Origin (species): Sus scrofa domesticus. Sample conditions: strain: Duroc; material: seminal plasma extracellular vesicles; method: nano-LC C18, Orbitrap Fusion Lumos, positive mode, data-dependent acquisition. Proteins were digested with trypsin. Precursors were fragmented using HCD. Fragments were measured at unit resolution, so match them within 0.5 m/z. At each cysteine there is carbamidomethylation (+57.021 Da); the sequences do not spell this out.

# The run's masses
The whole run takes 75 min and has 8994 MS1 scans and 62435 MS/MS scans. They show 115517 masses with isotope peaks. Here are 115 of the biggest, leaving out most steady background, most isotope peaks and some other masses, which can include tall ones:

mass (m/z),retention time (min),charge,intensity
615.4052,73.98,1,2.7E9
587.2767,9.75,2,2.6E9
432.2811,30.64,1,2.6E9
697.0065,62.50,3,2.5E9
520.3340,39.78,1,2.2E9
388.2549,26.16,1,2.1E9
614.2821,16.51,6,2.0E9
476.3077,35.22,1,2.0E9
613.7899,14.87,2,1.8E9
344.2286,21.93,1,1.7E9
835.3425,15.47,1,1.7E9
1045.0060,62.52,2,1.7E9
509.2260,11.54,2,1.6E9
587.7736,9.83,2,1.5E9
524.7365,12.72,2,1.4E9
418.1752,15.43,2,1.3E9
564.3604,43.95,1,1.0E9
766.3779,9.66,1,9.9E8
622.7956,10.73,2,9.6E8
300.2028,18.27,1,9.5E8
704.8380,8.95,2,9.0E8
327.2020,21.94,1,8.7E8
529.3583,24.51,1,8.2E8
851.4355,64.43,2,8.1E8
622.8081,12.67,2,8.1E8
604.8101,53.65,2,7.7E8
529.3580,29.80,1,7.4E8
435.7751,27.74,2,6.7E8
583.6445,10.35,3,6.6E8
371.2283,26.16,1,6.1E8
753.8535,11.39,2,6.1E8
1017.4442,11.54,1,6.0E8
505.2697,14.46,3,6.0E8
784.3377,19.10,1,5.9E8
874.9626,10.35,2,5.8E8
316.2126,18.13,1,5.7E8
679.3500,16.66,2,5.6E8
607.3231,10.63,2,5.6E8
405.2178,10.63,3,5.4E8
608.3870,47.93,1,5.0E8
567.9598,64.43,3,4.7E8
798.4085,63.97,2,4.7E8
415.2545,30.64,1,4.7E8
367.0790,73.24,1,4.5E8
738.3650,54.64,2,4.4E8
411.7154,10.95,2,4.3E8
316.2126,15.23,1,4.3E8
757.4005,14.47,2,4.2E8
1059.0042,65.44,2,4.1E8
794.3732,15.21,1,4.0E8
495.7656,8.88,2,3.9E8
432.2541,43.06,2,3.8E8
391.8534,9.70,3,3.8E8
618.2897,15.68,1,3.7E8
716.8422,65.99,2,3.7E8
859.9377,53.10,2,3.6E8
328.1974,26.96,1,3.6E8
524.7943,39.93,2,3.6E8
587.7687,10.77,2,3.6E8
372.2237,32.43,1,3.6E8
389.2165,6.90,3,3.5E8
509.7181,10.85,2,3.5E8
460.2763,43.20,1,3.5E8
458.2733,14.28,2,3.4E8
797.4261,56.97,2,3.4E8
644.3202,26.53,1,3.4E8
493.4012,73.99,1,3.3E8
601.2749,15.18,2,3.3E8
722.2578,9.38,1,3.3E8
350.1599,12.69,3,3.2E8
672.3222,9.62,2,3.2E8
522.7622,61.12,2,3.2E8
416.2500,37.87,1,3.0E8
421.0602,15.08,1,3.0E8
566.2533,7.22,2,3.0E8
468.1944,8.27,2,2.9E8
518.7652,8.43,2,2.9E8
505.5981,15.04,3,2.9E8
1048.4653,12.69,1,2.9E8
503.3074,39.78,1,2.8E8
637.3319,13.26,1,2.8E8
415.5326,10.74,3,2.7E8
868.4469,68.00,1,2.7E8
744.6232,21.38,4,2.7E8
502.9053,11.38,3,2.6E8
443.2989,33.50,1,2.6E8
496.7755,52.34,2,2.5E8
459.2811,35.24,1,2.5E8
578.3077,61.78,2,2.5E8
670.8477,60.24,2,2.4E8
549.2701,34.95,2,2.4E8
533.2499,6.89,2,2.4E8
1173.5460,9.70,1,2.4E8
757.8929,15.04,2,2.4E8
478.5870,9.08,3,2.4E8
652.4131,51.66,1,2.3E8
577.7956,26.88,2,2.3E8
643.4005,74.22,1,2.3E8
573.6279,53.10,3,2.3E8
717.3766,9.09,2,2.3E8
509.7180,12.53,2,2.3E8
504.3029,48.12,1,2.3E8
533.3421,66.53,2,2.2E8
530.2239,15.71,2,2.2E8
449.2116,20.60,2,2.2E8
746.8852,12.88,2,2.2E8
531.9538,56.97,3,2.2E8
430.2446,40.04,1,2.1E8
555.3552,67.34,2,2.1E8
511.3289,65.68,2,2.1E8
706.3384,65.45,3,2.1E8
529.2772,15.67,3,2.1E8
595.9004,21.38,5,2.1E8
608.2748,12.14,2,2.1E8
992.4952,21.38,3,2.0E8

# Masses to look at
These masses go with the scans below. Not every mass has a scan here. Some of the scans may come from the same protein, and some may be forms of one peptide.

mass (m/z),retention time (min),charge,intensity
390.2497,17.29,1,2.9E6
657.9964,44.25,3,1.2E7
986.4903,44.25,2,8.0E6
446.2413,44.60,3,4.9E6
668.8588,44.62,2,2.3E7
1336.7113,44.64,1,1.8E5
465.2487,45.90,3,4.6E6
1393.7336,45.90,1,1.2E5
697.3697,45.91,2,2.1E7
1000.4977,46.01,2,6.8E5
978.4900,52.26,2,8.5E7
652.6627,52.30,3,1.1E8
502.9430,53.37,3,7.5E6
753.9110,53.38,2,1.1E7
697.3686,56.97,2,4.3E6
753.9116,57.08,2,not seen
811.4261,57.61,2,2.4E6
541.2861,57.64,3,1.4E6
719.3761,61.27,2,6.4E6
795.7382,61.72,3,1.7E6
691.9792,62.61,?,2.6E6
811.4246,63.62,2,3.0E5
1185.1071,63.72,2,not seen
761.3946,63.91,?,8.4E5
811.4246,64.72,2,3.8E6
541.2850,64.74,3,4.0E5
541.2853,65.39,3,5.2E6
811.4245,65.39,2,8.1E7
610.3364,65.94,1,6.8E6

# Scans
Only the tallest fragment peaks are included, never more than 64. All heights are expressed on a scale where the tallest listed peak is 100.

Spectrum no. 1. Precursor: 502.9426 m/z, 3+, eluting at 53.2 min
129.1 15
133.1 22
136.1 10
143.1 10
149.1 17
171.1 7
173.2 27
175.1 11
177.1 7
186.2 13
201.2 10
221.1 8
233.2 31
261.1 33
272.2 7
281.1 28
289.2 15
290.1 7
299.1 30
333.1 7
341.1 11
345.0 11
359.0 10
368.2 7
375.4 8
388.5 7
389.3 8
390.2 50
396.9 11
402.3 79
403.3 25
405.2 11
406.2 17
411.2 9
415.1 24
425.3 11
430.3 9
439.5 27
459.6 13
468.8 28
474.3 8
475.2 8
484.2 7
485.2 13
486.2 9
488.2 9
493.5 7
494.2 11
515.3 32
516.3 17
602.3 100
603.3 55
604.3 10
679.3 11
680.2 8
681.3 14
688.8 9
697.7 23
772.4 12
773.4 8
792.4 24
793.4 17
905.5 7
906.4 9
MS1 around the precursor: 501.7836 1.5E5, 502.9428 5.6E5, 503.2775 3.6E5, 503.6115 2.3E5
Peak identities:
* 175.1 = y1+
* 289.2 = y2+
* 402.3 = y3+
* 515.3 = y4+
* 602.3 = y5+
* 772.4 = y7+
* 697.7 = y12++
* 171.1 = b2+
* 299.1 = b3+
* 368.2 = b6++
* 792.4 = b7+
* 396.9 = b7++
* 905.5 = b8+
* 272.2 = y2-NH3+
* 143.1 = a2+
* 403.3 = y3+ isotope
Leading candidate: LGKFCEGLSILNR
Est. probability: 0.99
From: Major seminal plasma glycoprotein PSP-I (P35495)

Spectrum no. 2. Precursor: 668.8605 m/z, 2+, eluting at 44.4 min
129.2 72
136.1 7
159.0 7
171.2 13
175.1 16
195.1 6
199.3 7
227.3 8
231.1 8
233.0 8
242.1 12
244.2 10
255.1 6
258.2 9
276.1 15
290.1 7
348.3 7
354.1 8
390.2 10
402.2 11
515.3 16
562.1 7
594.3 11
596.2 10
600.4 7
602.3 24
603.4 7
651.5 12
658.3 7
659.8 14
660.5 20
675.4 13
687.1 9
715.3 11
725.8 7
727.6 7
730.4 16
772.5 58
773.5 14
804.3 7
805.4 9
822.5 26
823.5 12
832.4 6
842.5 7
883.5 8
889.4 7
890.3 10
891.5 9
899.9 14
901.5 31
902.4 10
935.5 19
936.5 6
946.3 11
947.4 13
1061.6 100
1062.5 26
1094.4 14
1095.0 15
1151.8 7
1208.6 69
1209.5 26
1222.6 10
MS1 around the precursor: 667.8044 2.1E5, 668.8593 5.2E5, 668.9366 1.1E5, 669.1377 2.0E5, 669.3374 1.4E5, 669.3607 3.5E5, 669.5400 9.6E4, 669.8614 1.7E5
Relative to scan 1, the neutral mass is about 170.10 Da lighter. The peaks in common include scan 1's y1+, y3+, y4+, y5+ and y7+.
Peak identities:
* 175.1 = y1+
* 402.2 = y3+
* 515.3 = y4+
* 602.3 = y5+
* 715.3 = y6+
* 772.5 = y7+
* 901.5 = y8+
* 1061.6 = y9+
* 1208.6 = y10+
* 276.1 = b2+
* 822.5 = b7+
* 935.5 = b8+
* 883.5 = y8-H2O+
* 258.2 = b2-H2O+
* 804.3 = b7-H2O+
* 805.4 = b7-NH3+
* 659.8 = p-H2O++
* 603.4 = y5+ isotope
* 773.5 = y7+ isotope
* 823.5 = b7+ isotope
* 902.4 = y8+ isotope
* 936.5 = b8+ isotope
* 1062.5 = y9+ isotope
* 1209.5 = y10+ isotope
Leading candidate: KFCEGLSILNR
Est. probability: 0.99
From: Major seminal plasma glycoprotein PSP-I (P35495)

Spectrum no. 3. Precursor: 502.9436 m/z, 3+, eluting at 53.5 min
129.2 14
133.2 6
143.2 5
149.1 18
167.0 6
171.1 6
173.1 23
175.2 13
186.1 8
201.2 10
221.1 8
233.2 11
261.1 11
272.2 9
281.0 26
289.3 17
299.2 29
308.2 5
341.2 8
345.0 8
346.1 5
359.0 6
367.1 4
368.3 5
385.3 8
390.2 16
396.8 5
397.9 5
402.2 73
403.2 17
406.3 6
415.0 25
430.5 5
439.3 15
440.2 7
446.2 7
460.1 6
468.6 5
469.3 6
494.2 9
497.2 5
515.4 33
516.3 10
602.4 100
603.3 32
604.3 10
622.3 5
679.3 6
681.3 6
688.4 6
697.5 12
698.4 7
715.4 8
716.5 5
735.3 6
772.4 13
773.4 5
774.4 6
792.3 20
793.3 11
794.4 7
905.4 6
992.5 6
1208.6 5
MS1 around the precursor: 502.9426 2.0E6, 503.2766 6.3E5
The same precursor as scan 1 and at about the same time. The peaks in common include scan 1's b7++, b8+, y1+, y2+, y3+, y4+, y5+ and y7+.
Peak identities:
* 175.2 = y1+
* 289.3 = y2+
* 402.2 = y3+
* 515.4 = y4+
* 602.4 = y5+
* 715.4 = y6+
* 772.4 = y7+
* 1208.6 = y10+
* 171.1 = b2+
* 299.2 = b3+
* 446.2 = b4+
* 735.3 = b6+
* 368.3 = b6++
* 792.3 = b7+
* 396.8 = b7++
* 905.4 = b8+
* 992.5 = b9+
* 385.3 = y3-NH3+
* 688.4 = y12-H2O++
* 774.4 = b7-H2O+
* 143.2 = a2+
* 697.5 = y12++ or y6-H2O+
* 403.2 = y3+ isotope
* 516.3 = y4+ isotope
* 603.3 = y5+ isotope
* 716.5 = y6+ isotope
* 773.4 = y7+ isotope
* 793.3 = b7+ isotope
Leading candidate: LGKFCEGLSILNR
Est. probability: 0.99
From: Major seminal plasma glycoprotein PSP-I (P35495)

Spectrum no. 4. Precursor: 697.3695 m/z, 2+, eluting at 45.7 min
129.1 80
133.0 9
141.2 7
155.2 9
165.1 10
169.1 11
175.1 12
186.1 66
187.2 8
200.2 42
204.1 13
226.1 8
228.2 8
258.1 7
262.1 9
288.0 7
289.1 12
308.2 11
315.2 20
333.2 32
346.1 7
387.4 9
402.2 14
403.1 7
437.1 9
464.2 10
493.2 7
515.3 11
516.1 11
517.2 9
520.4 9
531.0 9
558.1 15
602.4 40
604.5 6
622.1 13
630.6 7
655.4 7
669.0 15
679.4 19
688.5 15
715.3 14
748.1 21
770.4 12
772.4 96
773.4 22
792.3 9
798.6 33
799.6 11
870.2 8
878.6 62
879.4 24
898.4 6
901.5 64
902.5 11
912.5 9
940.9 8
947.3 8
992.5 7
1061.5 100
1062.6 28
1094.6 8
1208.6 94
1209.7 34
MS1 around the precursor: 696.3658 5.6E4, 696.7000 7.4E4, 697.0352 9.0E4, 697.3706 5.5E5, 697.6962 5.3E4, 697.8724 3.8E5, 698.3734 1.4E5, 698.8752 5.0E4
Compared with scan 2, the neutral mass is about 57.02 Da heavier. Recurring here: that scan's y3+, y4+, y5+, y6+, y7+, y8+, y9+ and y10+. Shifted by that mass: scan 2's b2+ to 333.2 (b3+ here), b8+ to 992.5 (b9+ here).
Peak identities:
* 175.1 = y1+
* 289.1 = y2+
* 402.2 = y3+
* 515.3 = y4+
* 602.4 = y5+
* 715.3 = y6+
* 772.4 = y7+
* 901.5 = y8+
* 1061.5 = y9+
* 1208.6 = y10+
* 669.0 = y11++
* 186.1 = b2+
* 333.2 = b3+
* 493.2 = b4+
* 622.1 = b5+
* 792.3 = b7+
* 992.5 = b9+
* 169.1 = b2-NH3+
* 315.2 = b3-H2O+
* 688.5 = p-H2O++
* 773.4 = y7+ isotope
* 902.5 = y8+ isotope
* 1062.6 = y9+ isotope
* 1209.7 = y10+ isotope
Leading candidate: GKFCEGLSILNR
Est. probability: 0.99
From: Major seminal plasma glycoprotein PSP-I (P35495)

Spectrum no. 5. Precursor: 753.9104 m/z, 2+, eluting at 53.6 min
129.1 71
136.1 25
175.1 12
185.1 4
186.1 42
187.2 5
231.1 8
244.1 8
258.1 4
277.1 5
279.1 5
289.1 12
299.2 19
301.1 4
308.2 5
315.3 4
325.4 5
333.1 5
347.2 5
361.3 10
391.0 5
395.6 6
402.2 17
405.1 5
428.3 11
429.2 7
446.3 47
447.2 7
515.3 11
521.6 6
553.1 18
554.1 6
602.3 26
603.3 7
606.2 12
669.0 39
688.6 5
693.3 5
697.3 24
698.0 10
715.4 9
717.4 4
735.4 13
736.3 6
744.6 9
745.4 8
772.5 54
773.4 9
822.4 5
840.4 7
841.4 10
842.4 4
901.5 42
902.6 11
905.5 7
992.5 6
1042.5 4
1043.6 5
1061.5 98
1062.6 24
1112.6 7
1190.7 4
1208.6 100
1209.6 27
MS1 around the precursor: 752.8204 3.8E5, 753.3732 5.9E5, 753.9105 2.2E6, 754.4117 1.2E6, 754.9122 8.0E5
The same neutral mass as scan 1, in a different charge state and at about the same time. The peaks in common include that scan's b3+, b8+, y1+, y2+, y3+, y4+, y5+ and y7+.
Peak identities:
* 175.1 = y1+
* 289.1 = y2+
* 402.2 = y3+
* 515.3 = y4+
* 602.3 = y5+
* 715.4 = y6+
* 772.5 = y7+
* 901.5 = y8+
* 1061.5 = y9+
* 1208.6 = y10+
* 669.0 = y11++
* 299.2 = b3+
* 446.3 = b4+
* 606.2 = b5+
* 735.4 = b6+
* 905.5 = b8+
* 992.5 = b9+
* 1043.6 = y9-H2O+
* 428.3 = b4-H2O+
* 717.4 = b6-H2O+
* 697.3 = y12++ or y6-H2O+
* 447.2 = b4+ isotope
* 603.3 = y5+ isotope
* 736.3 = b6+ isotope
* 773.4 = y7+ isotope
* 902.6 = y8+ isotope
* 1062.6 = y9+ isotope
* 1209.6 = y10+ isotope
Leading candidate: LGKFCEGLSILNR
Est. probability: 0.99
From: Major seminal plasma glycoprotein PSP-I (P35495)

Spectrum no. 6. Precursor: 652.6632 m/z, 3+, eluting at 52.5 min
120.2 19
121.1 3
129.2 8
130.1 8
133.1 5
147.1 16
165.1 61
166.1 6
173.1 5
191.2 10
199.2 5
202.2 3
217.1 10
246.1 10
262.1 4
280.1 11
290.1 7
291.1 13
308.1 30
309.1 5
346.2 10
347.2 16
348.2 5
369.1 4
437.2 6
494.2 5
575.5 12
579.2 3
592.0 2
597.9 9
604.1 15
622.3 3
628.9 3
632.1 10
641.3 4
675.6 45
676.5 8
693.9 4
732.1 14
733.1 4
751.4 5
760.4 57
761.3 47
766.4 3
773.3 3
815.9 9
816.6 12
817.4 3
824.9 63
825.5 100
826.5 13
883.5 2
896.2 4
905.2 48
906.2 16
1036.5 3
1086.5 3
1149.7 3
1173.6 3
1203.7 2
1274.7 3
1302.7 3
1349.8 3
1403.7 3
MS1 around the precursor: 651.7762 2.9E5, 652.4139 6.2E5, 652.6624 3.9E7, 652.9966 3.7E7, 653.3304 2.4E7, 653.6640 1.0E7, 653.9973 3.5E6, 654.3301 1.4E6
Peak identities:
* 147.1 = y1+
* 246.1 = y2+
* 347.2 = y3+
* 622.3 = y6+
* 766.4 = y8+
* 1036.5 = y10+
* 1149.7 = y11+
* 575.5 = y11++
* 632.1 = y12++
* 1349.8 = y13+
* 675.6 = y13++
* 732.1 = y14++
* 760.4 = y15++
* 824.9 = y16++
* 308.1 = b2+
* 437.2 = b3+
* 494.2 = b4+
* 129.2 = y1-H2O+
* 751.4 = y15-H2O++
* 815.9 = y16-H2O++
* 290.1 = b2-H2O+
* 1173.6 = b10-NH3+
* 1403.7 = b13-H2O+
* 280.1 = a2+
* 579.2 = a5+
* 346.2 = y10+++ or y7-H2O++
* 905.2 = y17++ or b17++
* 120.2 = imm F
Leading candidate: FCEGLSILNRGSSGMTVK
Est. probability: 0.99
From: Major seminal plasma glycoprotein PSP-I (P35495)

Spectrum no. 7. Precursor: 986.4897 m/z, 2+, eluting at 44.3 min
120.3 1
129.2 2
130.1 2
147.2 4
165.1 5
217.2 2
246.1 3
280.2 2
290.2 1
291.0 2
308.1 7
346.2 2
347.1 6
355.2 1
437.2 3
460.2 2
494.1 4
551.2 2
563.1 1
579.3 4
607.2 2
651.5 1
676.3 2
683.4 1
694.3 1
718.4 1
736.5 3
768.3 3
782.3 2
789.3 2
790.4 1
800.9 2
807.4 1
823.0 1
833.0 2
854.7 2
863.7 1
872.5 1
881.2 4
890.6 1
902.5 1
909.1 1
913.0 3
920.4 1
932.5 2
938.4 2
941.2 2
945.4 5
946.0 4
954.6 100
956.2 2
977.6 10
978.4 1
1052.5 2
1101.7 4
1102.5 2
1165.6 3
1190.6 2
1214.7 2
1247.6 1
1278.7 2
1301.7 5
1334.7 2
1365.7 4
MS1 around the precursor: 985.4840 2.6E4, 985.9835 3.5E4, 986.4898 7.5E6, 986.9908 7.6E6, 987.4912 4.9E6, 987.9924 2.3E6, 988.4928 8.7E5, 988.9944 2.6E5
Against scan 6, this peptide measures about 16.00 Da heavier. The peaks in common include scan 6's b2+, b3+, b4+, y1+, y2+ and y3+. Moved by the same mass, divided by the ion's charge: that scan's y8+ to 782.3, y10+ to 1052.5, y11+ to 1165.6, y13+ to 1365.7, y15++ to 768.3.
Peak identities:
* 147.2 = y1+
* 246.1 = y2+
* 347.1 = y3+
* 551.2 = y5+
* 782.3 = y8+
* 1052.5 = y10+
* 1165.6 = y11+
* 1365.7 = y13+
* 768.3 = y15++
* 913.0 = y17++
* 308.1 = b2+
* 437.2 = b3+
* 494.1 = b4+
* 1190.6 = b10+
* 1247.6 = b11+
* 1334.7 = b12+
* 129.2 = y1-H2O+
* 291.0 = b2-NH3+
* 676.3 = b6-H2O+
* 789.3 = b7-H2O+
* 280.2 = a2+
* 579.3 = a5+
* 977.6 = p-H2O++
* 790.4 = b7-H2O+ isotope
Leading candidate: FCEGLSILNRGSSGM(ox)TVK
Est. probability: 0.99
From: Major seminal plasma glycoprotein PSP-I (P35495)

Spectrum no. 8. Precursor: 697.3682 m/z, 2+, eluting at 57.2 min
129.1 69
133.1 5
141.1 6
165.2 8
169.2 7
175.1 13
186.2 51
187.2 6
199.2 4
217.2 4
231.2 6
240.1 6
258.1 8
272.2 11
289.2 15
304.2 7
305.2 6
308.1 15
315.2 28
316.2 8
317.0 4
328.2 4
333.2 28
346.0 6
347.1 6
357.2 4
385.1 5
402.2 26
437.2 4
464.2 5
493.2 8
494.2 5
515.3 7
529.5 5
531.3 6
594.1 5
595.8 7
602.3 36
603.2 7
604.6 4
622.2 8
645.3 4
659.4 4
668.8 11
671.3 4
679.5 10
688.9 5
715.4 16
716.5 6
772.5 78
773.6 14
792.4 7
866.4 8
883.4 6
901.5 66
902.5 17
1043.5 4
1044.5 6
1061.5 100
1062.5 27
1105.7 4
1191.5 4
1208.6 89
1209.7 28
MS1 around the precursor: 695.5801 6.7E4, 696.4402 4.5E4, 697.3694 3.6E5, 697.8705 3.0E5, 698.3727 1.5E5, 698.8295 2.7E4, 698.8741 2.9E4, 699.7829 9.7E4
Same precursor as scan 4, but 12 min later. Recurring here: that scan's y4+, y5+, y6+, y7+, y8+, y9+, y10+ and y11++.
Peak identities:
* 175.1 = y1+
* 289.2 = y2+
* 402.2 = y3+
* 515.3 = y4+
* 602.3 = y5+
* 715.4 = y6+
* 772.5 = y7+
* 901.5 = y8+
* 1061.5 = y9+
* 531.3 = y9++
* 1208.6 = y10+
* 668.8 = y11++
* 186.2 = b2+
* 333.2 = b3+
* 493.2 = b4+
* 622.2 = b5+
* 792.4 = b7+
* 1105.7 = b10+
* 272.2 = y2-NH3+
* 385.1 = y3-NH3+
* 883.4 = y8-H2O+
* 1043.5 = y9-H2O+
* 1044.5 = y9-NH3+
* 169.2 = b2-NH3+
* 315.2 = b3-H2O+
* 603.2 = y5+ isotope
* 716.5 = y6+ isotope
* 773.6 = y7+ isotope
* 902.5 = y8+ isotope
* 1062.5 = y9+ isotope
* 1209.7 = y10+ isotope
Leading candidate: GKFCEGLSILNR
Est. probability: 0.99
From: Major seminal plasma glycoprotein PSP-I (P35495)

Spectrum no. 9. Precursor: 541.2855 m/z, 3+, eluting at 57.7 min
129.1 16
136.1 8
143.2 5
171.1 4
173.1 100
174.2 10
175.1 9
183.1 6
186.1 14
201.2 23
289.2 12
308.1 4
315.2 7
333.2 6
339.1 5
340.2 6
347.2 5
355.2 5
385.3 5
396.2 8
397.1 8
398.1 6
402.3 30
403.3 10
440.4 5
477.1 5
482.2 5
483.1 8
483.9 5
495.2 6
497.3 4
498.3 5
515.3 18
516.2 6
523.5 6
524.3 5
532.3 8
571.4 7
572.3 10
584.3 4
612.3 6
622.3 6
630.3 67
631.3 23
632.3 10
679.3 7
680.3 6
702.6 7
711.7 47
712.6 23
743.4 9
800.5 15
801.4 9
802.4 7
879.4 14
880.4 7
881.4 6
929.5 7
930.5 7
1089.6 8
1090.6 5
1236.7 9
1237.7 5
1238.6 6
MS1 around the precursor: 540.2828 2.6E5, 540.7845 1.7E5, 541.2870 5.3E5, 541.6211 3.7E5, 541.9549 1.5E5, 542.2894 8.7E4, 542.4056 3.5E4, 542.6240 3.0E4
Relative to scan 3, the neutral mass is about 115.03 Da heavier. The peaks in common include scan 3's y1+, y2+, y3+ and y4+.
Peak identities:
* 175.1 = y1+
* 289.2 = y2+
* 402.3 = y3+
* 515.3 = y4+
* 630.3 = y5+
* 743.4 = y6+
* 800.5 = y7+
* 929.5 = y8+
* 1089.6 = y9+
* 1236.7 = y10+
* 711.7 = y12++
* 201.2 = b2+
* 347.2 = b6++
* 879.4 = b8+
* 440.4 = b8++
* 385.3 = y3-NH3+
* 498.3 = y4-NH3+
* 612.3 = y5-H2O+
* 183.1 = b2-H2O+
* 173.1 = a2+
* 403.3 = y3+ isotope
* 631.3 = y5+ isotope
* 801.4 = y7+ isotope
* 880.4 = b8+ isotope
* 1090.6 = y9+ isotope
* 1237.7 = y10+ isotope
Leading candidate: SLGKFCEGLS(fo)ILNR
Est. probability: 0.90
From: Major seminal plasma glycoprotein PSP-I (P35495)

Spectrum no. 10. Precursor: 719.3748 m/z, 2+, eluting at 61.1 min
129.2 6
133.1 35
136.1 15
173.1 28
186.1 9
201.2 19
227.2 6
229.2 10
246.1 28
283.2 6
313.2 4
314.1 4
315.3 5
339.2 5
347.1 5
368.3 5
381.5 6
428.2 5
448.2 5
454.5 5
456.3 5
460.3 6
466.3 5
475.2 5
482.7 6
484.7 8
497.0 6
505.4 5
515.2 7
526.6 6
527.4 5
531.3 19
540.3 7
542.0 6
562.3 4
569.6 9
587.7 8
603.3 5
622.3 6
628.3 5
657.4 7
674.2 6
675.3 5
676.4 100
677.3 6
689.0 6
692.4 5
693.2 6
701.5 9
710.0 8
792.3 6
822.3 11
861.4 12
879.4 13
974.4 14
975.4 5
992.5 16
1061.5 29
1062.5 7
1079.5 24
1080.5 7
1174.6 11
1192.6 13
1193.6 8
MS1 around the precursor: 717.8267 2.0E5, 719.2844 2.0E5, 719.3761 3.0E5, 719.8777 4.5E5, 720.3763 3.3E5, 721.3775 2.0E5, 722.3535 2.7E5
Peak identities:
* 133.1 = y1+
* 246.1 = y2+
* 201.2 = b2+
* 693.2 = b6+
* 822.3 = b7+
* 879.4 = b8+
* 992.5 = b9+
* 1079.5 = b10+
* 1192.6 = b11+
* 229.2 = y2-NH3+
* 428.2 = y4-H2O+
* 368.3 = b4-H2O+
* 861.4 = b8-H2O+
* 974.4 = b9-H2O+
* 1061.5 = b10-H2O+
* 1174.6 = b11-H2O+
* 173.1 = a2+
* 505.4 = a5+
* 1080.5 = b10+ isotope
* 1193.6 = b11+ isotope
Leading candidate: SLGKFCEGLSILN
Est. probability: 0.99
From: Major seminal plasma glycoprotein PSP-I (P35495)

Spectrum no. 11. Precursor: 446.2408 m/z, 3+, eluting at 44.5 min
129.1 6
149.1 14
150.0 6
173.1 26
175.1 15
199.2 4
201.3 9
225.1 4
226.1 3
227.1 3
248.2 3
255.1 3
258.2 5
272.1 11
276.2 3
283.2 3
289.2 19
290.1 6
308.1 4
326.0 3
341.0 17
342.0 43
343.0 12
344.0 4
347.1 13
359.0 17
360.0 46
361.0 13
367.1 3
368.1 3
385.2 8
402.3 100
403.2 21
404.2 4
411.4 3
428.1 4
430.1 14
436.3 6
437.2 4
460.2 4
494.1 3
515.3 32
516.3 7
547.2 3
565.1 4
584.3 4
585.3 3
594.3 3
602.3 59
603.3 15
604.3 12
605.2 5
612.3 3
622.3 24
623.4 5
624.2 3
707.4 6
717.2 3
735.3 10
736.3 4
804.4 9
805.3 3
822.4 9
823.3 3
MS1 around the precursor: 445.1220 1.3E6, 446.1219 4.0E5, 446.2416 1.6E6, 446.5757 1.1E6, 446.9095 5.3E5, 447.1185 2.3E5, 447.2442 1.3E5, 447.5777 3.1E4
The same neutral mass as scan 2, at another charge and at about the same time. Shared peaks include that scan's b2+, b7+, y1+, y3+, y4+ and y5+.
Peak identities:
* 175.1 = y1+
* 289.2 = y2+
* 402.3 = y3+
* 515.3 = y4+
* 602.3 = y5+
* 276.2 = b2+
* 436.3 = b3+
* 565.1 = b4+
* 622.3 = b5+
* 735.3 = b6+
* 368.1 = b6++
* 822.4 = b7+
* 272.1 = y2-NH3+
* 385.2 = y3-NH3+
* 547.2 = b4-H2O+
* 804.4 = b7-H2O+
* 248.2 = a2+
* 403.2 = y3+ isotope
* 516.3 = y4+ isotope
* 603.3 = y5+ isotope
* 623.4 = b5+ isotope
* 736.3 = b6+ isotope
* 823.3 = b7+ isotope
Leading candidate: KFCEGLSILNR
Est. probability: 0.99
From: Major seminal plasma glycoprotein PSP-I (P35495)

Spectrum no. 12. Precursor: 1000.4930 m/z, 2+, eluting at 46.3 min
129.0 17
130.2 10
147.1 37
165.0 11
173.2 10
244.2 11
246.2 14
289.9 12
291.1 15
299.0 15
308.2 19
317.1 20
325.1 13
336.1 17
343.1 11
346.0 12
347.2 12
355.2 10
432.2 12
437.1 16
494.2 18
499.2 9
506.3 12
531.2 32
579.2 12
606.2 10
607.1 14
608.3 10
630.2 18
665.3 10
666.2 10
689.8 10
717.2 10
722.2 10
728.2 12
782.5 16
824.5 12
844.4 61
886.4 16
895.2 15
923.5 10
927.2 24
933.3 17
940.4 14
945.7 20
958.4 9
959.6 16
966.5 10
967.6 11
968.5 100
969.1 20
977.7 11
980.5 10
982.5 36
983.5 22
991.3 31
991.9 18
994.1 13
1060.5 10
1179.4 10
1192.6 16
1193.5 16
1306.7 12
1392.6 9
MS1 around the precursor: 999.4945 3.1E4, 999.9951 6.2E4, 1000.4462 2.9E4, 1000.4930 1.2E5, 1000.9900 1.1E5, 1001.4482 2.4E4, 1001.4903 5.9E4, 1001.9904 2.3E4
Peak identities:
* 147.1 = y1+
* 246.2 = y2+
* 966.5 = y9+
* 1193.5 = y11+
* 1306.7 = y12+
* 782.5 = y15++
* 927.2 = y17++
* 308.2 = b2+
* 437.1 = b3+
* 494.2 = b4+
* 129.0 = y1-H2O+
* 579.2 = y5+ or a5+
* 666.2 = y6+ or a6+
* 991.3 = p-H2O++
Leading candidate: FCEGLSILNRGSSGM(ox)T(fo)VK
Est. probability: 0.45
Competing matches: FCEGLSILNRGSS(fo)GM(ox)TVK (0.35); FCEGLSILNRGS(fo)SGM(ox)TVK (0.05)
From: Major seminal plasma glycoprotein PSP-I (P35495)

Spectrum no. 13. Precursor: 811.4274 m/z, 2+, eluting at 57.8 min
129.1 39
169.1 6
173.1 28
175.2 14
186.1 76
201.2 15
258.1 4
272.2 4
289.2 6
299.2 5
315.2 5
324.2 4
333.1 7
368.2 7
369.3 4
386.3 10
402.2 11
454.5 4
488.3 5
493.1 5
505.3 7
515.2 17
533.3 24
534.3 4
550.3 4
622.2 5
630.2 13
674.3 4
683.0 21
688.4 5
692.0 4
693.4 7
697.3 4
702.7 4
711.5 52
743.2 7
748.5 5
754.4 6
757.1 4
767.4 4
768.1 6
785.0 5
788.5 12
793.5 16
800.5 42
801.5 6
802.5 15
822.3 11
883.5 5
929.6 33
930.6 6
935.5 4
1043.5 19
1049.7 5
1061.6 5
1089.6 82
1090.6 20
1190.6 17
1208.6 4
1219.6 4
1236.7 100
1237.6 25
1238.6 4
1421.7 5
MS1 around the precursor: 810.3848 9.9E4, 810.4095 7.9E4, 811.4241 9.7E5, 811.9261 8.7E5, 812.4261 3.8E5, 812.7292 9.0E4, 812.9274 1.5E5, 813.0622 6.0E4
The same neutral mass as scan 9, at another charge and at about the same time. Recurring here: scan 9's y2+, y3+, y5+, y7+, y8+, y9+, y10+ and y12++.
Peak identities:
* 175.2 = y1+
* 289.2 = y2+
* 402.2 = y3+
* 630.2 = y5+
* 800.5 = y7+
* 929.6 = y8+
* 1089.6 = y9+
* 1236.7 = y10+
* 683.0 = y11++
* 1421.7 = y12+
* 711.5 = y12++
* 768.1 = y13++
* 201.2 = b2+
* 258.1 = b3+
* 386.3 = b4+
* 533.3 = b5+
* 693.4 = b6+
* 822.3 = b7+
* 272.2 = y2-NH3+
* 1219.6 = y10-NH3+
* 368.2 = b4-H2O+
* 173.1 = a2+
* 505.3 = a5+
* 515.2 = b5-H2O+ or y4+
* 802.5 = p-H2O++
* 534.3 = b5+ isotope
* 801.5 = y7+ isotope
* 930.6 = y8+ isotope
* 1090.6 = y9+ isotope
* 1237.6 = y10+ isotope
Leading candidate: SLGKFCEGLS(fo)ILNR
Est. probability: 0.90
From: Major seminal plasma glycoprotein PSP-I (P35495)

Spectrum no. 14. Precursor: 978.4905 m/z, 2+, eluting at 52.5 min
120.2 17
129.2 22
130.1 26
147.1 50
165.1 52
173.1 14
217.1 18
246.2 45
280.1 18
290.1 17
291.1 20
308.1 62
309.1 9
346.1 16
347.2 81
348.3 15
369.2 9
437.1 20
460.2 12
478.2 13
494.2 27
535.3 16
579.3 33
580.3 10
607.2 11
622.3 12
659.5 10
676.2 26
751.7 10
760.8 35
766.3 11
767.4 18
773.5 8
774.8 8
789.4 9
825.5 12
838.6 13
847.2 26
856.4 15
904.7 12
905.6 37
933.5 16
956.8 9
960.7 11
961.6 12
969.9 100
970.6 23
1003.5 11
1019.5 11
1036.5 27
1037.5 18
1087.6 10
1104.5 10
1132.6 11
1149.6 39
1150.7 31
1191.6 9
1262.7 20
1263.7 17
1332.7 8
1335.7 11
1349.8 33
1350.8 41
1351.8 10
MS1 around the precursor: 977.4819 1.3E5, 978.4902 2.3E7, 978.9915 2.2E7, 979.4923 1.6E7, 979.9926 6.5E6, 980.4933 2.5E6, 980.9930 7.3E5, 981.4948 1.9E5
The same neutral mass as scan 6, in a different charge state and at about the same time. The peaks in common include that scan's y2+, y3+, y6+, y8+, y10+, y11+, y13+ and y15++.
Peak identities:
* 147.1 = y1+
* 246.2 = y2+
* 347.2 = y3+
* 478.2 = y4+
* 535.3 = y5+
* 622.3 = y6+
* 766.3 = y8+
* 1036.5 = y10+
* 1149.6 = y11+
* 1262.7 = y12+
* 1349.8 = y13+
* 760.8 = y15++
* 308.1 = b2+
* 437.1 = b3+
* 494.2 = b4+
* 607.2 = b5+
* 129.2 = y1-H2O+
* 130.1 = y1-NH3+
* 1019.5 = y10-NH3+
* 1132.6 = y11-NH3+
* 1332.7 = y13-NH3+
* 290.1 = b2-H2O+
* 676.2 = b6-H2O+
* 789.4 = b7-H2O+
* 280.1 = a2+
* 579.3 = a5+
* 969.9 = p-H2O++
* 1037.5 = y10+ isotope
* 1150.7 = y11+ isotope
* 1263.7 = y12+ isotope
Leading candidate: FCEGLSILNRGSSGMTVK
Est. probability: 0.99
From: Major seminal plasma glycoprotein PSP-I (P35495)

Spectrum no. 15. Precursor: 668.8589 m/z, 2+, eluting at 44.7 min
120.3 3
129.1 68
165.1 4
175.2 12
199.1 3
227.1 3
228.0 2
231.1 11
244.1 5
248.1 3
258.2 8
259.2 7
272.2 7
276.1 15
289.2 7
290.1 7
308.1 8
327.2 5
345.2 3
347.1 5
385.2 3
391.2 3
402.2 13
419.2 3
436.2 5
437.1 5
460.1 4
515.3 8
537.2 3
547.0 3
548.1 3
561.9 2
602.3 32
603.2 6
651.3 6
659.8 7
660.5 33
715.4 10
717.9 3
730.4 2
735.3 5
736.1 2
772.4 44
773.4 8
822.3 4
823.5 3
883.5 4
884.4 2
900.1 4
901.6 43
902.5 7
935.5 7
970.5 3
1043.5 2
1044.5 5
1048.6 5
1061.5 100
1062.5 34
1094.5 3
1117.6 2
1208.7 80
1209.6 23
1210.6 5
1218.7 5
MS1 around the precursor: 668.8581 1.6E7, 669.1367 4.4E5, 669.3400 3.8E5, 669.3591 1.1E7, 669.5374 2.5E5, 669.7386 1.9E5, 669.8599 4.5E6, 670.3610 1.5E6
Same neutral mass as scan 11, at another charge and at about the same time. The peaks in common include scan 11's b3+, b6+, b7+, y1+, y2+, y3+, y4+ and y5+.
Peak identities:
* 175.2 = y1+
* 289.2 = y2+
* 402.2 = y3+
* 515.3 = y4+
* 602.3 = y5+
* 715.4 = y6+
* 772.4 = y7+
* 901.6 = y8+
* 1061.5 = y9+
* 1208.7 = y10+
* 276.1 = b2+
* 436.2 = b3+
* 735.3 = b6+
* 822.3 = b7+
* 935.5 = b8+
* 1048.6 = b9+
* 272.2 = y2-NH3+
* 385.2 = y3-NH3+
* 883.5 = y8-H2O+
* 1043.5 = y9-H2O+
* 1044.5 = y9-NH3+
* 258.2 = b2-H2O+
* 419.2 = b3-NH3+
* 548.1 = b4-NH3+
* 248.1 = a2+
* 537.2 = a4+
* 603.2 = y5+ isotope
* 736.1 = b6+ isotope
* 773.4 = y7+ isotope
* 902.5 = y8+ isotope
* 1062.5 = y9+ isotope
* 1209.6 = y10+ isotope
Leading candidate: KFCEGLSILNR
Est. probability: 0.99
From: Major seminal plasma glycoprotein PSP-I (P35495)

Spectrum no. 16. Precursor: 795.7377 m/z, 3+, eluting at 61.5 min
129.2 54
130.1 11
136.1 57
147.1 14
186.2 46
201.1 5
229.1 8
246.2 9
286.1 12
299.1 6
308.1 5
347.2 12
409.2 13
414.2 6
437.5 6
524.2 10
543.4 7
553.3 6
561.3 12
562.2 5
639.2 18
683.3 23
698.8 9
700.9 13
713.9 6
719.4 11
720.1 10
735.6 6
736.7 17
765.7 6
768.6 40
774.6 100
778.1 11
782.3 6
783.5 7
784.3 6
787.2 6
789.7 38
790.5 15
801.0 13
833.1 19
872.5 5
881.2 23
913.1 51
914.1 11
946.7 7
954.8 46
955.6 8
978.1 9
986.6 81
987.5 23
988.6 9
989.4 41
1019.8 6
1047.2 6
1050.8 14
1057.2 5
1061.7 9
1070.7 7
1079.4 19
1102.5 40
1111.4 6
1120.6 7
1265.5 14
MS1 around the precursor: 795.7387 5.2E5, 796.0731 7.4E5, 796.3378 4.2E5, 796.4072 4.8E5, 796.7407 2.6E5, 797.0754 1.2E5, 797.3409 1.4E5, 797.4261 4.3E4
Compared with scan 7, this peptide measures about 413.23 Da heavier. Shared peaks include scan 7's y1+, y2+, y3+, y8+, y15++ and y17++.
Peak identities:
* 147.1 = y1+
* 246.2 = y2+
* 347.2 = y3+
* 782.3 = y8+
* 683.3 = y13++
* 768.6 = y15++
* 833.1 = y16++
* 913.1 = y17++
* 986.6 = y18++
* 1050.8 = y19++
* 700.9 = y19+++
* 720.1 = y20+++
* 229.1 = b2+
* 286.1 = b3+
* 414.2 = b4+
* 561.3 = b5+
* 946.7 = b18++
* 129.2 = y1-H2O+
* 1061.7 = b20-H2O++
* 201.1 = a2+
* 1079.4 = y20++ or a10+
* 789.7 = p-H2O+++
* 562.2 = b5+ isotope
Leading candidate: (fo)-SLGKFCEGLSILNRGSSGM(ox)TVK
Est. probability: 0.75
Competing matches: S(fo)LGKFCEGLSILNRGSSGM(ox)TVK (0.10)
From: Major seminal plasma glycoprotein PSP-I (P35495)

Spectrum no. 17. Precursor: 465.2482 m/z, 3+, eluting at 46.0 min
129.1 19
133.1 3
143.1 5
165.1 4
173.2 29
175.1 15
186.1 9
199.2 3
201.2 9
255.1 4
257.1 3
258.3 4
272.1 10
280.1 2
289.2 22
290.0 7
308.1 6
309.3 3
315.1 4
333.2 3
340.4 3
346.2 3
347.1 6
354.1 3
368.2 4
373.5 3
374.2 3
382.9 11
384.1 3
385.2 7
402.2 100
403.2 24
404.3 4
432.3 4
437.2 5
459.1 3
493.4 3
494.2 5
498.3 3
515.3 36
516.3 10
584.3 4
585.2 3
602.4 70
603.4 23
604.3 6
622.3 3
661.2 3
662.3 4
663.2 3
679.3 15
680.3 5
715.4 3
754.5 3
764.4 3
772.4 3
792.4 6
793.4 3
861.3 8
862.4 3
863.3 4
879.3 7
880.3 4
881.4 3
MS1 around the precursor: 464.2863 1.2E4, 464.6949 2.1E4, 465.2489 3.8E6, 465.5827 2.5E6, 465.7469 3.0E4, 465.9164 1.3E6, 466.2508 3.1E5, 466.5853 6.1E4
The same neutral mass as scan 8, in a different charge state, but 11 min earlier. Shared peaks include scan 8's b7+, y1+, y2+, y3+, y4+, y5+, y6+ and y7+.
Peak identities:
* 175.1 = y1+
* 289.2 = y2+
* 402.2 = y3+
* 515.3 = y4+
* 602.4 = y5+
* 715.4 = y6+
* 772.4 = y7+
* 186.1 = b2+
* 333.2 = b3+
* 493.4 = b4+
* 622.3 = b5+
* 679.3 = b6+
* 792.4 = b7+
* 879.3 = b8+
* 272.1 = y2-NH3+
* 385.2 = y3-NH3+
* 498.3 = y4-NH3+
* 584.3 = y5-H2O+
* 315.1 = b3-H2O+
* 661.2 = b6-H2O+
* 861.3 = b8-H2O+
* 403.2 = y3+ isotope
* 516.3 = y4+ isotope
* 603.4 = y5+ isotope
* 680.3 = b6+ isotope
* 793.4 = b7+ isotope
* 862.4 = b8-H2O+ isotope
* 880.3 = b8+ isotope
Leading candidate: GKFCEGLSILNR
Est. probability: 0.99
From: Major seminal plasma glycoprotein PSP-I (P35495)

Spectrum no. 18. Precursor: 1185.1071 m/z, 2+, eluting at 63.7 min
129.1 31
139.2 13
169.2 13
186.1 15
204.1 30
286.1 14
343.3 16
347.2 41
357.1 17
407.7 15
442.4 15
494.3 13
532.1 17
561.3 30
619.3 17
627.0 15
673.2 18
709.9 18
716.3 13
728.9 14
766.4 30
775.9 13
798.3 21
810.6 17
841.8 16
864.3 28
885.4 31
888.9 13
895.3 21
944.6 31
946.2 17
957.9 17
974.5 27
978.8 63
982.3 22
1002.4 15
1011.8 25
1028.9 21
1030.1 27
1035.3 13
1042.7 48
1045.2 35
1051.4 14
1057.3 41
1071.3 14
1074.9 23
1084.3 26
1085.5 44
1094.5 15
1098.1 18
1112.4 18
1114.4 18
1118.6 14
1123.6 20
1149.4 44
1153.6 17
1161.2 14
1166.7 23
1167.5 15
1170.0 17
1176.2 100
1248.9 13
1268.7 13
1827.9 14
Peak identities:
* 347.2 = y3+
* 766.4 = y8+
* 1149.4 = y11+
* 978.8 = y18++
* 1042.7 = y19++
* 1071.3 = y20++
* 286.1 = b3+
* 561.3 = b5+
* 129.1 = y1-H2O+
* 1002.4 = b9-H2O+
* 1176.2 = p-H2O++
Leading candidate: (fo)-SLGKFCEGLSILNRGSSGMTVK
Est. probability: 0.20
Competing matches: S(fo)LGKFCEGLSILNRGSSGMTVK (0.15)
From: Major seminal plasma glycoprotein PSP-I (P35495), if the peptide is right

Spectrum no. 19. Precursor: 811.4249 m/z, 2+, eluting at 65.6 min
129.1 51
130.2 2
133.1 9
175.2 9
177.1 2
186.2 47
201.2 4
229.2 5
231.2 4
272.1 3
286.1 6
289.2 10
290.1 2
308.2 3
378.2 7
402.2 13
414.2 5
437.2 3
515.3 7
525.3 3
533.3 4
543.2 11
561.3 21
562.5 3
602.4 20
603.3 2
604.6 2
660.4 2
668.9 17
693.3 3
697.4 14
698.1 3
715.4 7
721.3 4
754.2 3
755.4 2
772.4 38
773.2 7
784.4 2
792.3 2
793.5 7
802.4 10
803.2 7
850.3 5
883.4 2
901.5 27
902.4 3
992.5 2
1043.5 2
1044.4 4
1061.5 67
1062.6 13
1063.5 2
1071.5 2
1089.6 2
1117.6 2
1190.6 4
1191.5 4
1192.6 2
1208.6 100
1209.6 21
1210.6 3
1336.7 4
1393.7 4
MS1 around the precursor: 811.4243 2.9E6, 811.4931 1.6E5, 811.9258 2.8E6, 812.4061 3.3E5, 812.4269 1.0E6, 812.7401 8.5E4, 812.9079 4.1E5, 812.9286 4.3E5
The same neutral mass as scan 9, at another charge, but 8 min later. A modification may sit on another residue here, which would move the fragments between the two sites. Shared peaks include scan 9's y1+, y2+, y3+ and y4+.
Peak identities:
* 175.2 = y1+
* 289.2 = y2+
* 402.2 = y3+
* 515.3 = y4+
* 602.4 = y5+
* 715.4 = y6+
* 772.4 = y7+
* 901.5 = y8+
* 1061.5 = y9+
* 1208.6 = y10+
* 1336.7 = y11+
* 668.9 = y11++
* 1393.7 = y12+
* 229.2 = b2+
* 286.1 = b3+
* 414.2 = b4+
* 561.3 = b5+
* 721.3 = b6+
* 850.3 = b7+
* 272.1 = y2-NH3+
* 1043.5 = y9-H2O+
* 1044.4 = y9-NH3+
* 1190.6 = y10-H2O+
* 543.2 = b5-H2O+
* 1089.6 = b10-H2O+
* 201.2 = a2+
* 533.3 = a5+
* 693.3 = a6+
* 992.5 = a9+
* 697.4 = y12++ or y6-H2O+
* 802.4 = p-H2O++
* 562.5 = b5+ isotope
* 603.3 = y5+ isotope
* 773.2 = y7+ isotope
* 902.4 = y8+ isotope
* 1062.6 = y9+ isotope
* 1209.6 = y10+ isotope
Leading candidate: (fo)-SLGKFCEGLSILNR
Est. probability: 0.80
Competing matches: S(fo)LGKFCEGLSILNR (0.05)
From: Major seminal plasma glycoprotein PSP-I (P35495)

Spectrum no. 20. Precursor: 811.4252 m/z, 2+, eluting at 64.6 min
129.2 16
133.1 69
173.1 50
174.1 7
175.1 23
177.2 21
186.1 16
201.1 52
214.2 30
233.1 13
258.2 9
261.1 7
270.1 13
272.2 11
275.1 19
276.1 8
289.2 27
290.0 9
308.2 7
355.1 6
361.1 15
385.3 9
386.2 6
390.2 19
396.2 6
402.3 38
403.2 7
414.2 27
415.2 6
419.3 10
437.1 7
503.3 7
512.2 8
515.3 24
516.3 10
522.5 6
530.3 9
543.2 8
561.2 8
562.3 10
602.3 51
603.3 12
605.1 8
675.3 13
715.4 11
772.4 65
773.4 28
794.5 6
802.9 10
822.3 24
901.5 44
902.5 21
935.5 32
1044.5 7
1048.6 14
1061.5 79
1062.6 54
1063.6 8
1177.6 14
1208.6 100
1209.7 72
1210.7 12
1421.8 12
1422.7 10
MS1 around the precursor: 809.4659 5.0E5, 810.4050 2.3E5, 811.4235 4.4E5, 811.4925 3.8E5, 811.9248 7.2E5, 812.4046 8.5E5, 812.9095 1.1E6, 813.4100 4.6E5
The same neutral mass as scan 9, in a different charge state, but 7 min later. A modification may sit on another residue here, which would move the fragments between the two sites. Shared peaks include scan 9's b2+, y1+, y2+, y3+ and y4+.
Peak identities:
* 175.1 = y1+
* 289.2 = y2+
* 402.3 = y3+
* 515.3 = y4+
* 602.3 = y5+
* 715.4 = y6+
* 772.4 = y7+
* 901.5 = y8+
* 1061.5 = y9+
* 1208.6 = y10+
* 605.1 = y10++
* 1421.8 = y12+
* 201.1 = b2+
* 258.2 = b3+
* 414.2 = b4+
* 561.2 = b5+
* 272.2 = y2-NH3+
* 385.3 = y3-NH3+
* 1044.5 = y9-NH3+
* 522.5 = y9-H2O++
* 396.2 = b4-H2O+
* 543.2 = b5-H2O+
* 173.1 = a2+
* 403.2 = y3+ isotope
* 415.2 = b4+ isotope
* 516.3 = y4+ isotope
* 603.3 = y5+ isotope
* 773.4 = y7+ isotope
* 902.5 = y8+ isotope
* 1062.6 = y9+ isotope
* 1209.7 = y10+ isotope
* 1422.7 = y12+ isotope
Leading candidate: SLGK(fo)FCEGLSILNR
Est. probability: 0.90
From: Major seminal plasma glycoprotein PSP-I (P35495)

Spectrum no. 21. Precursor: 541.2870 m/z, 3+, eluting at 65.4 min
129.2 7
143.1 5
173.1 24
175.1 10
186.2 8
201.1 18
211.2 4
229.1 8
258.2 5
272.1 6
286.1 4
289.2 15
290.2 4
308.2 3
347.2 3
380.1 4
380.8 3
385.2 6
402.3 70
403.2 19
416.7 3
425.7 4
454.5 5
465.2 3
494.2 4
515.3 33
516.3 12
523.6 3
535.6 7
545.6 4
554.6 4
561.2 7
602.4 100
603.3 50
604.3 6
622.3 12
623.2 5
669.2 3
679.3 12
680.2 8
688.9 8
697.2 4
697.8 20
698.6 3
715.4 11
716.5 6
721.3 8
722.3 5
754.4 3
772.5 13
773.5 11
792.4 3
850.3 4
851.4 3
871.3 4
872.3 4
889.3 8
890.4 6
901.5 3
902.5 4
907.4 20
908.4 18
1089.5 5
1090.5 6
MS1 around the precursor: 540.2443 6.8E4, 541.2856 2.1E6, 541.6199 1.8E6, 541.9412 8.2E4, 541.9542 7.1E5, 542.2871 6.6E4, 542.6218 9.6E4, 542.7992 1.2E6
Same neutral mass as scan 13, at another charge, but 8 min later. A modification may sit on another residue here, which would move the fragments between the two sites. Shared peaks include scan 13's y1+, y2+ and y3+.
Peak identities:
* 175.1 = y1+
* 289.2 = y2+
* 402.3 = y3+
* 515.3 = y4+
* 602.4 = y5+
* 715.4 = y6+
* 772.5 = y7+
* 901.5 = y8+
* 697.8 = y12++
* 229.1 = b2+
* 286.1 = b3+
* 561.2 = b5+
* 721.3 = b6+
* 850.3 = b7+
* 425.7 = b7++
* 907.4 = b8+
* 385.2 = y3-NH3+
* 211.2 = b2-H2O+
* 889.3 = b8-H2O+
* 1089.5 = b10-H2O+
* 1090.5 = b10-NH3+
* 201.1 = a2+
* 403.2 = y3+ isotope
* 516.3 = y4+ isotope
* 603.3 = y5+ isotope
* 716.5 = y6+ isotope
Leading candidate: (fo)-SLGKFCEGLSILNR
Est. probability: 0.70
Competing matches: S(fo)LGKFCEGLSILNR (0.10)
From: Major seminal plasma glycoprotein PSP-I (P35495)

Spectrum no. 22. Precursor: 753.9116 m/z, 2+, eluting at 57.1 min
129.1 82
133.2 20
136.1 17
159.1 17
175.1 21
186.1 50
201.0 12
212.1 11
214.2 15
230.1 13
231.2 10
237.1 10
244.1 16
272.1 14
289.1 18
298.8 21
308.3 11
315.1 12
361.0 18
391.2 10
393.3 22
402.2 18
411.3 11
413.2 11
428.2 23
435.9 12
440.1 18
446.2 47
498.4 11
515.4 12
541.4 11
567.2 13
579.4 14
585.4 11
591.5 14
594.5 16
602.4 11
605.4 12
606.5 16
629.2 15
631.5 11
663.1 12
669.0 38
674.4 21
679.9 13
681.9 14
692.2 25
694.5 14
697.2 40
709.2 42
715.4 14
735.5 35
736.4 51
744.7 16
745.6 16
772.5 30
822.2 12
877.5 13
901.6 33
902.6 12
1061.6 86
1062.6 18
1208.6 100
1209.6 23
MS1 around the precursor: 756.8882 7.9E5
The same neutral mass as scan 3, at another charge, but 4 min later. The peaks in common include that scan's y1+, y2+, y3+, y4+, y5+, y6+, y7+ and y10+.
Peak identities:
* 175.1 = y1+
* 289.1 = y2+
* 402.2 = y3+
* 515.4 = y4+
* 602.4 = y5+
* 715.4 = y6+
* 772.5 = y7+
* 901.6 = y8+
* 1061.6 = y9+
* 1208.6 = y10+
* 669.0 = y11++
* 697.2 = y12++
* 446.2 = b4+
* 606.5 = b5+
* 735.5 = b6+
* 272.1 = y2-NH3+
* 498.4 = y4-NH3+
* 428.2 = b4-H2O+
* 902.6 = y8+ isotope
* 1062.6 = y9+ isotope
* 1209.6 = y10+ isotope
Leading candidate: LGKFCEGLSILNR
Est. probability: 0.99
From: Major seminal plasma glycoprotein PSP-I (P35495)

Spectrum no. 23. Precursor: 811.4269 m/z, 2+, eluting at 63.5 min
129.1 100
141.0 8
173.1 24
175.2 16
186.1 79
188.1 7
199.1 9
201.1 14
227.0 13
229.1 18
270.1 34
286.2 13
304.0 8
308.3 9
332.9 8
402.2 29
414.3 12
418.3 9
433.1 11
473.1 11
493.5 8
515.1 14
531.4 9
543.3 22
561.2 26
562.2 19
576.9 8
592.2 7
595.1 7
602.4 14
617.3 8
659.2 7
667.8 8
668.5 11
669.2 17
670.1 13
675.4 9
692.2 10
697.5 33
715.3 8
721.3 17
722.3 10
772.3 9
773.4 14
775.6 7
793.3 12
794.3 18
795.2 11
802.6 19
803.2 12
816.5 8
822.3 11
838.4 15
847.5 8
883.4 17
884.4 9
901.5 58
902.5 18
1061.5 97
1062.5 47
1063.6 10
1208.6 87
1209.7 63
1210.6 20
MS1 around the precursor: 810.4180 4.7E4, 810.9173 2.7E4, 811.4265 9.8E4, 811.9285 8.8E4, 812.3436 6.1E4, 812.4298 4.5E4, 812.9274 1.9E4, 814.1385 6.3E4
Same precursor as scan 20. A modification may sit on another residue here, which would move the fragments between the two sites. Shared peaks include scan 20's b5+, y1+, y3+, y5+, y7+, y8+, y9+ and y10+.
Peak identities:
* 175.2 = y1+
* 402.2 = y3+
* 602.4 = y5+
* 772.3 = y7+
* 901.5 = y8+
* 1061.5 = y9+
* 531.4 = y9++
* 1208.6 = y10+
* 697.5 = y12++
* 229.1 = b2+
* 286.2 = b3+
* 414.3 = b4+
* 561.2 = b5+
* 721.3 = b6+
* 543.3 = b5-H2O+
* 201.1 = a2+
* 802.6 = p-H2O++
* 902.5 = y8+ isotope
* 1062.5 = y9+ isotope
* 1209.7 = y10+ isotope
Leading candidate: (fo)-SLGKFCEGLSILNR
Est. probability: 0.80
Competing matches: S(fo)LGKFCEGLSILNR (0.10)
From: Major seminal plasma glycoprotein PSP-I (P35495)

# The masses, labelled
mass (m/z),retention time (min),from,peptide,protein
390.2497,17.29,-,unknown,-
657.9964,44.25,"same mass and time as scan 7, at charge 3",FCEGLSILNRGSSGM(ox)TVK,Major seminal plasma glycoprotein PSP-I (P35495)
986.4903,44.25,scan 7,FCEGLSILNRGSSGM(ox)TVK,Major seminal plasma glycoprotein PSP-I (P35495)
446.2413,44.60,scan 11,KFCEGLSILNR,Major seminal plasma glycoprotein PSP-I (P35495)
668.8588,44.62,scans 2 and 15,KFCEGLSILNR,Major seminal plasma glycoprotein PSP-I (P35495)
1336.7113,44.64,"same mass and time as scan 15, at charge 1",KFCEGLSILNR,Major seminal plasma glycoprotein PSP-I (P35495)
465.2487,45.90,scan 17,GKFCEGLSILNR,Major seminal plasma glycoprotein PSP-I (P35495)
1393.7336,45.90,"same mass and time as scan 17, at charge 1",GKFCEGLSILNR,Major seminal plasma glycoprotein PSP-I (P35495)
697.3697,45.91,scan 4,GKFCEGLSILNR,Major seminal plasma glycoprotein PSP-I (P35495)
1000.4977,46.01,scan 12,FCEGLSILNRGSSGM(ox)T(fo)VK (site uncertain),Major seminal plasma glycoprotein PSP-I (P35495)
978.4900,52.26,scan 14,FCEGLSILNRGSSGMTVK,Major seminal plasma glycoprotein PSP-I (P35495)
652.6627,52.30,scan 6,FCEGLSILNRGSSGMTVK,Major seminal plasma glycoprotein PSP-I (P35495)
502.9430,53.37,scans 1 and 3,LGKFCEGLSILNR,Major seminal plasma glycoprotein PSP-I (P35495)
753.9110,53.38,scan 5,LGKFCEGLSILNR,Major seminal plasma glycoprotein PSP-I (P35495)
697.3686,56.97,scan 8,GKFCEGLSILNR,Major seminal plasma glycoprotein PSP-I (P35495)
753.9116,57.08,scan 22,LGKFCEGLSILNR,Major seminal plasma glycoprotein PSP-I (P35495)
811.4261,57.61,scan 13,SLGKFCEGLS(fo)ILNR,Major seminal plasma glycoprotein PSP-I (P35495)
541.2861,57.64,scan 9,SLGKFCEGLS(fo)ILNR,Major seminal plasma glycoprotein PSP-I (P35495)
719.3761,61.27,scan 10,SLGKFCEGLSILN,Major seminal plasma glycoprotein PSP-I (P35495)
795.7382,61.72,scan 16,(fo)-SLGKFCEGLSILNRGSSGM(ox)TVK (site uncertain),Major seminal plasma glycoprotein PSP-I (P35495)
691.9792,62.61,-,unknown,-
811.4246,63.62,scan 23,(fo)-SLGKFCEGLSILNR (site uncertain),Major seminal plasma glycoprotein PSP-I (P35495)
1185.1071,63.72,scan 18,(fo)-SLGKFCEGLSILNRGSSGMTVK (only a guess),"Major seminal plasma glycoprotein PSP-I (P35495), if the peptide is right"
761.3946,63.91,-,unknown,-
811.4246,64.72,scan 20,SLGK(fo)FCEGLSILNR,Major seminal plasma glycoprotein PSP-I (P35495)
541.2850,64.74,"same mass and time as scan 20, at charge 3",SLGK(fo)FCEGLSILNR,Major seminal plasma glycoprotein PSP-I (P35495)
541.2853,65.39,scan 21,(fo)-SLGKFCEGLSILNR (site uncertain),Major seminal plasma glycoprotein PSP-I (P35495)
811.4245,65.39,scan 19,(fo)-SLGKFCEGLSILNR (site uncertain),Major seminal plasma glycoprotein PSP-I (P35495)
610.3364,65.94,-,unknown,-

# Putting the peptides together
- Scans 1, 2, 3, 4, 5, 6, 7, 8, 9, 10, 11, 12, 13, 14, 15, 16, 17, 19, 20, 21, 22 and 23: 7 peptides of Major seminal plasma glycoprotein PSP-I (P35495). These scans cover residues 90-111 of its 133 residues. Scan 18 may belong here too.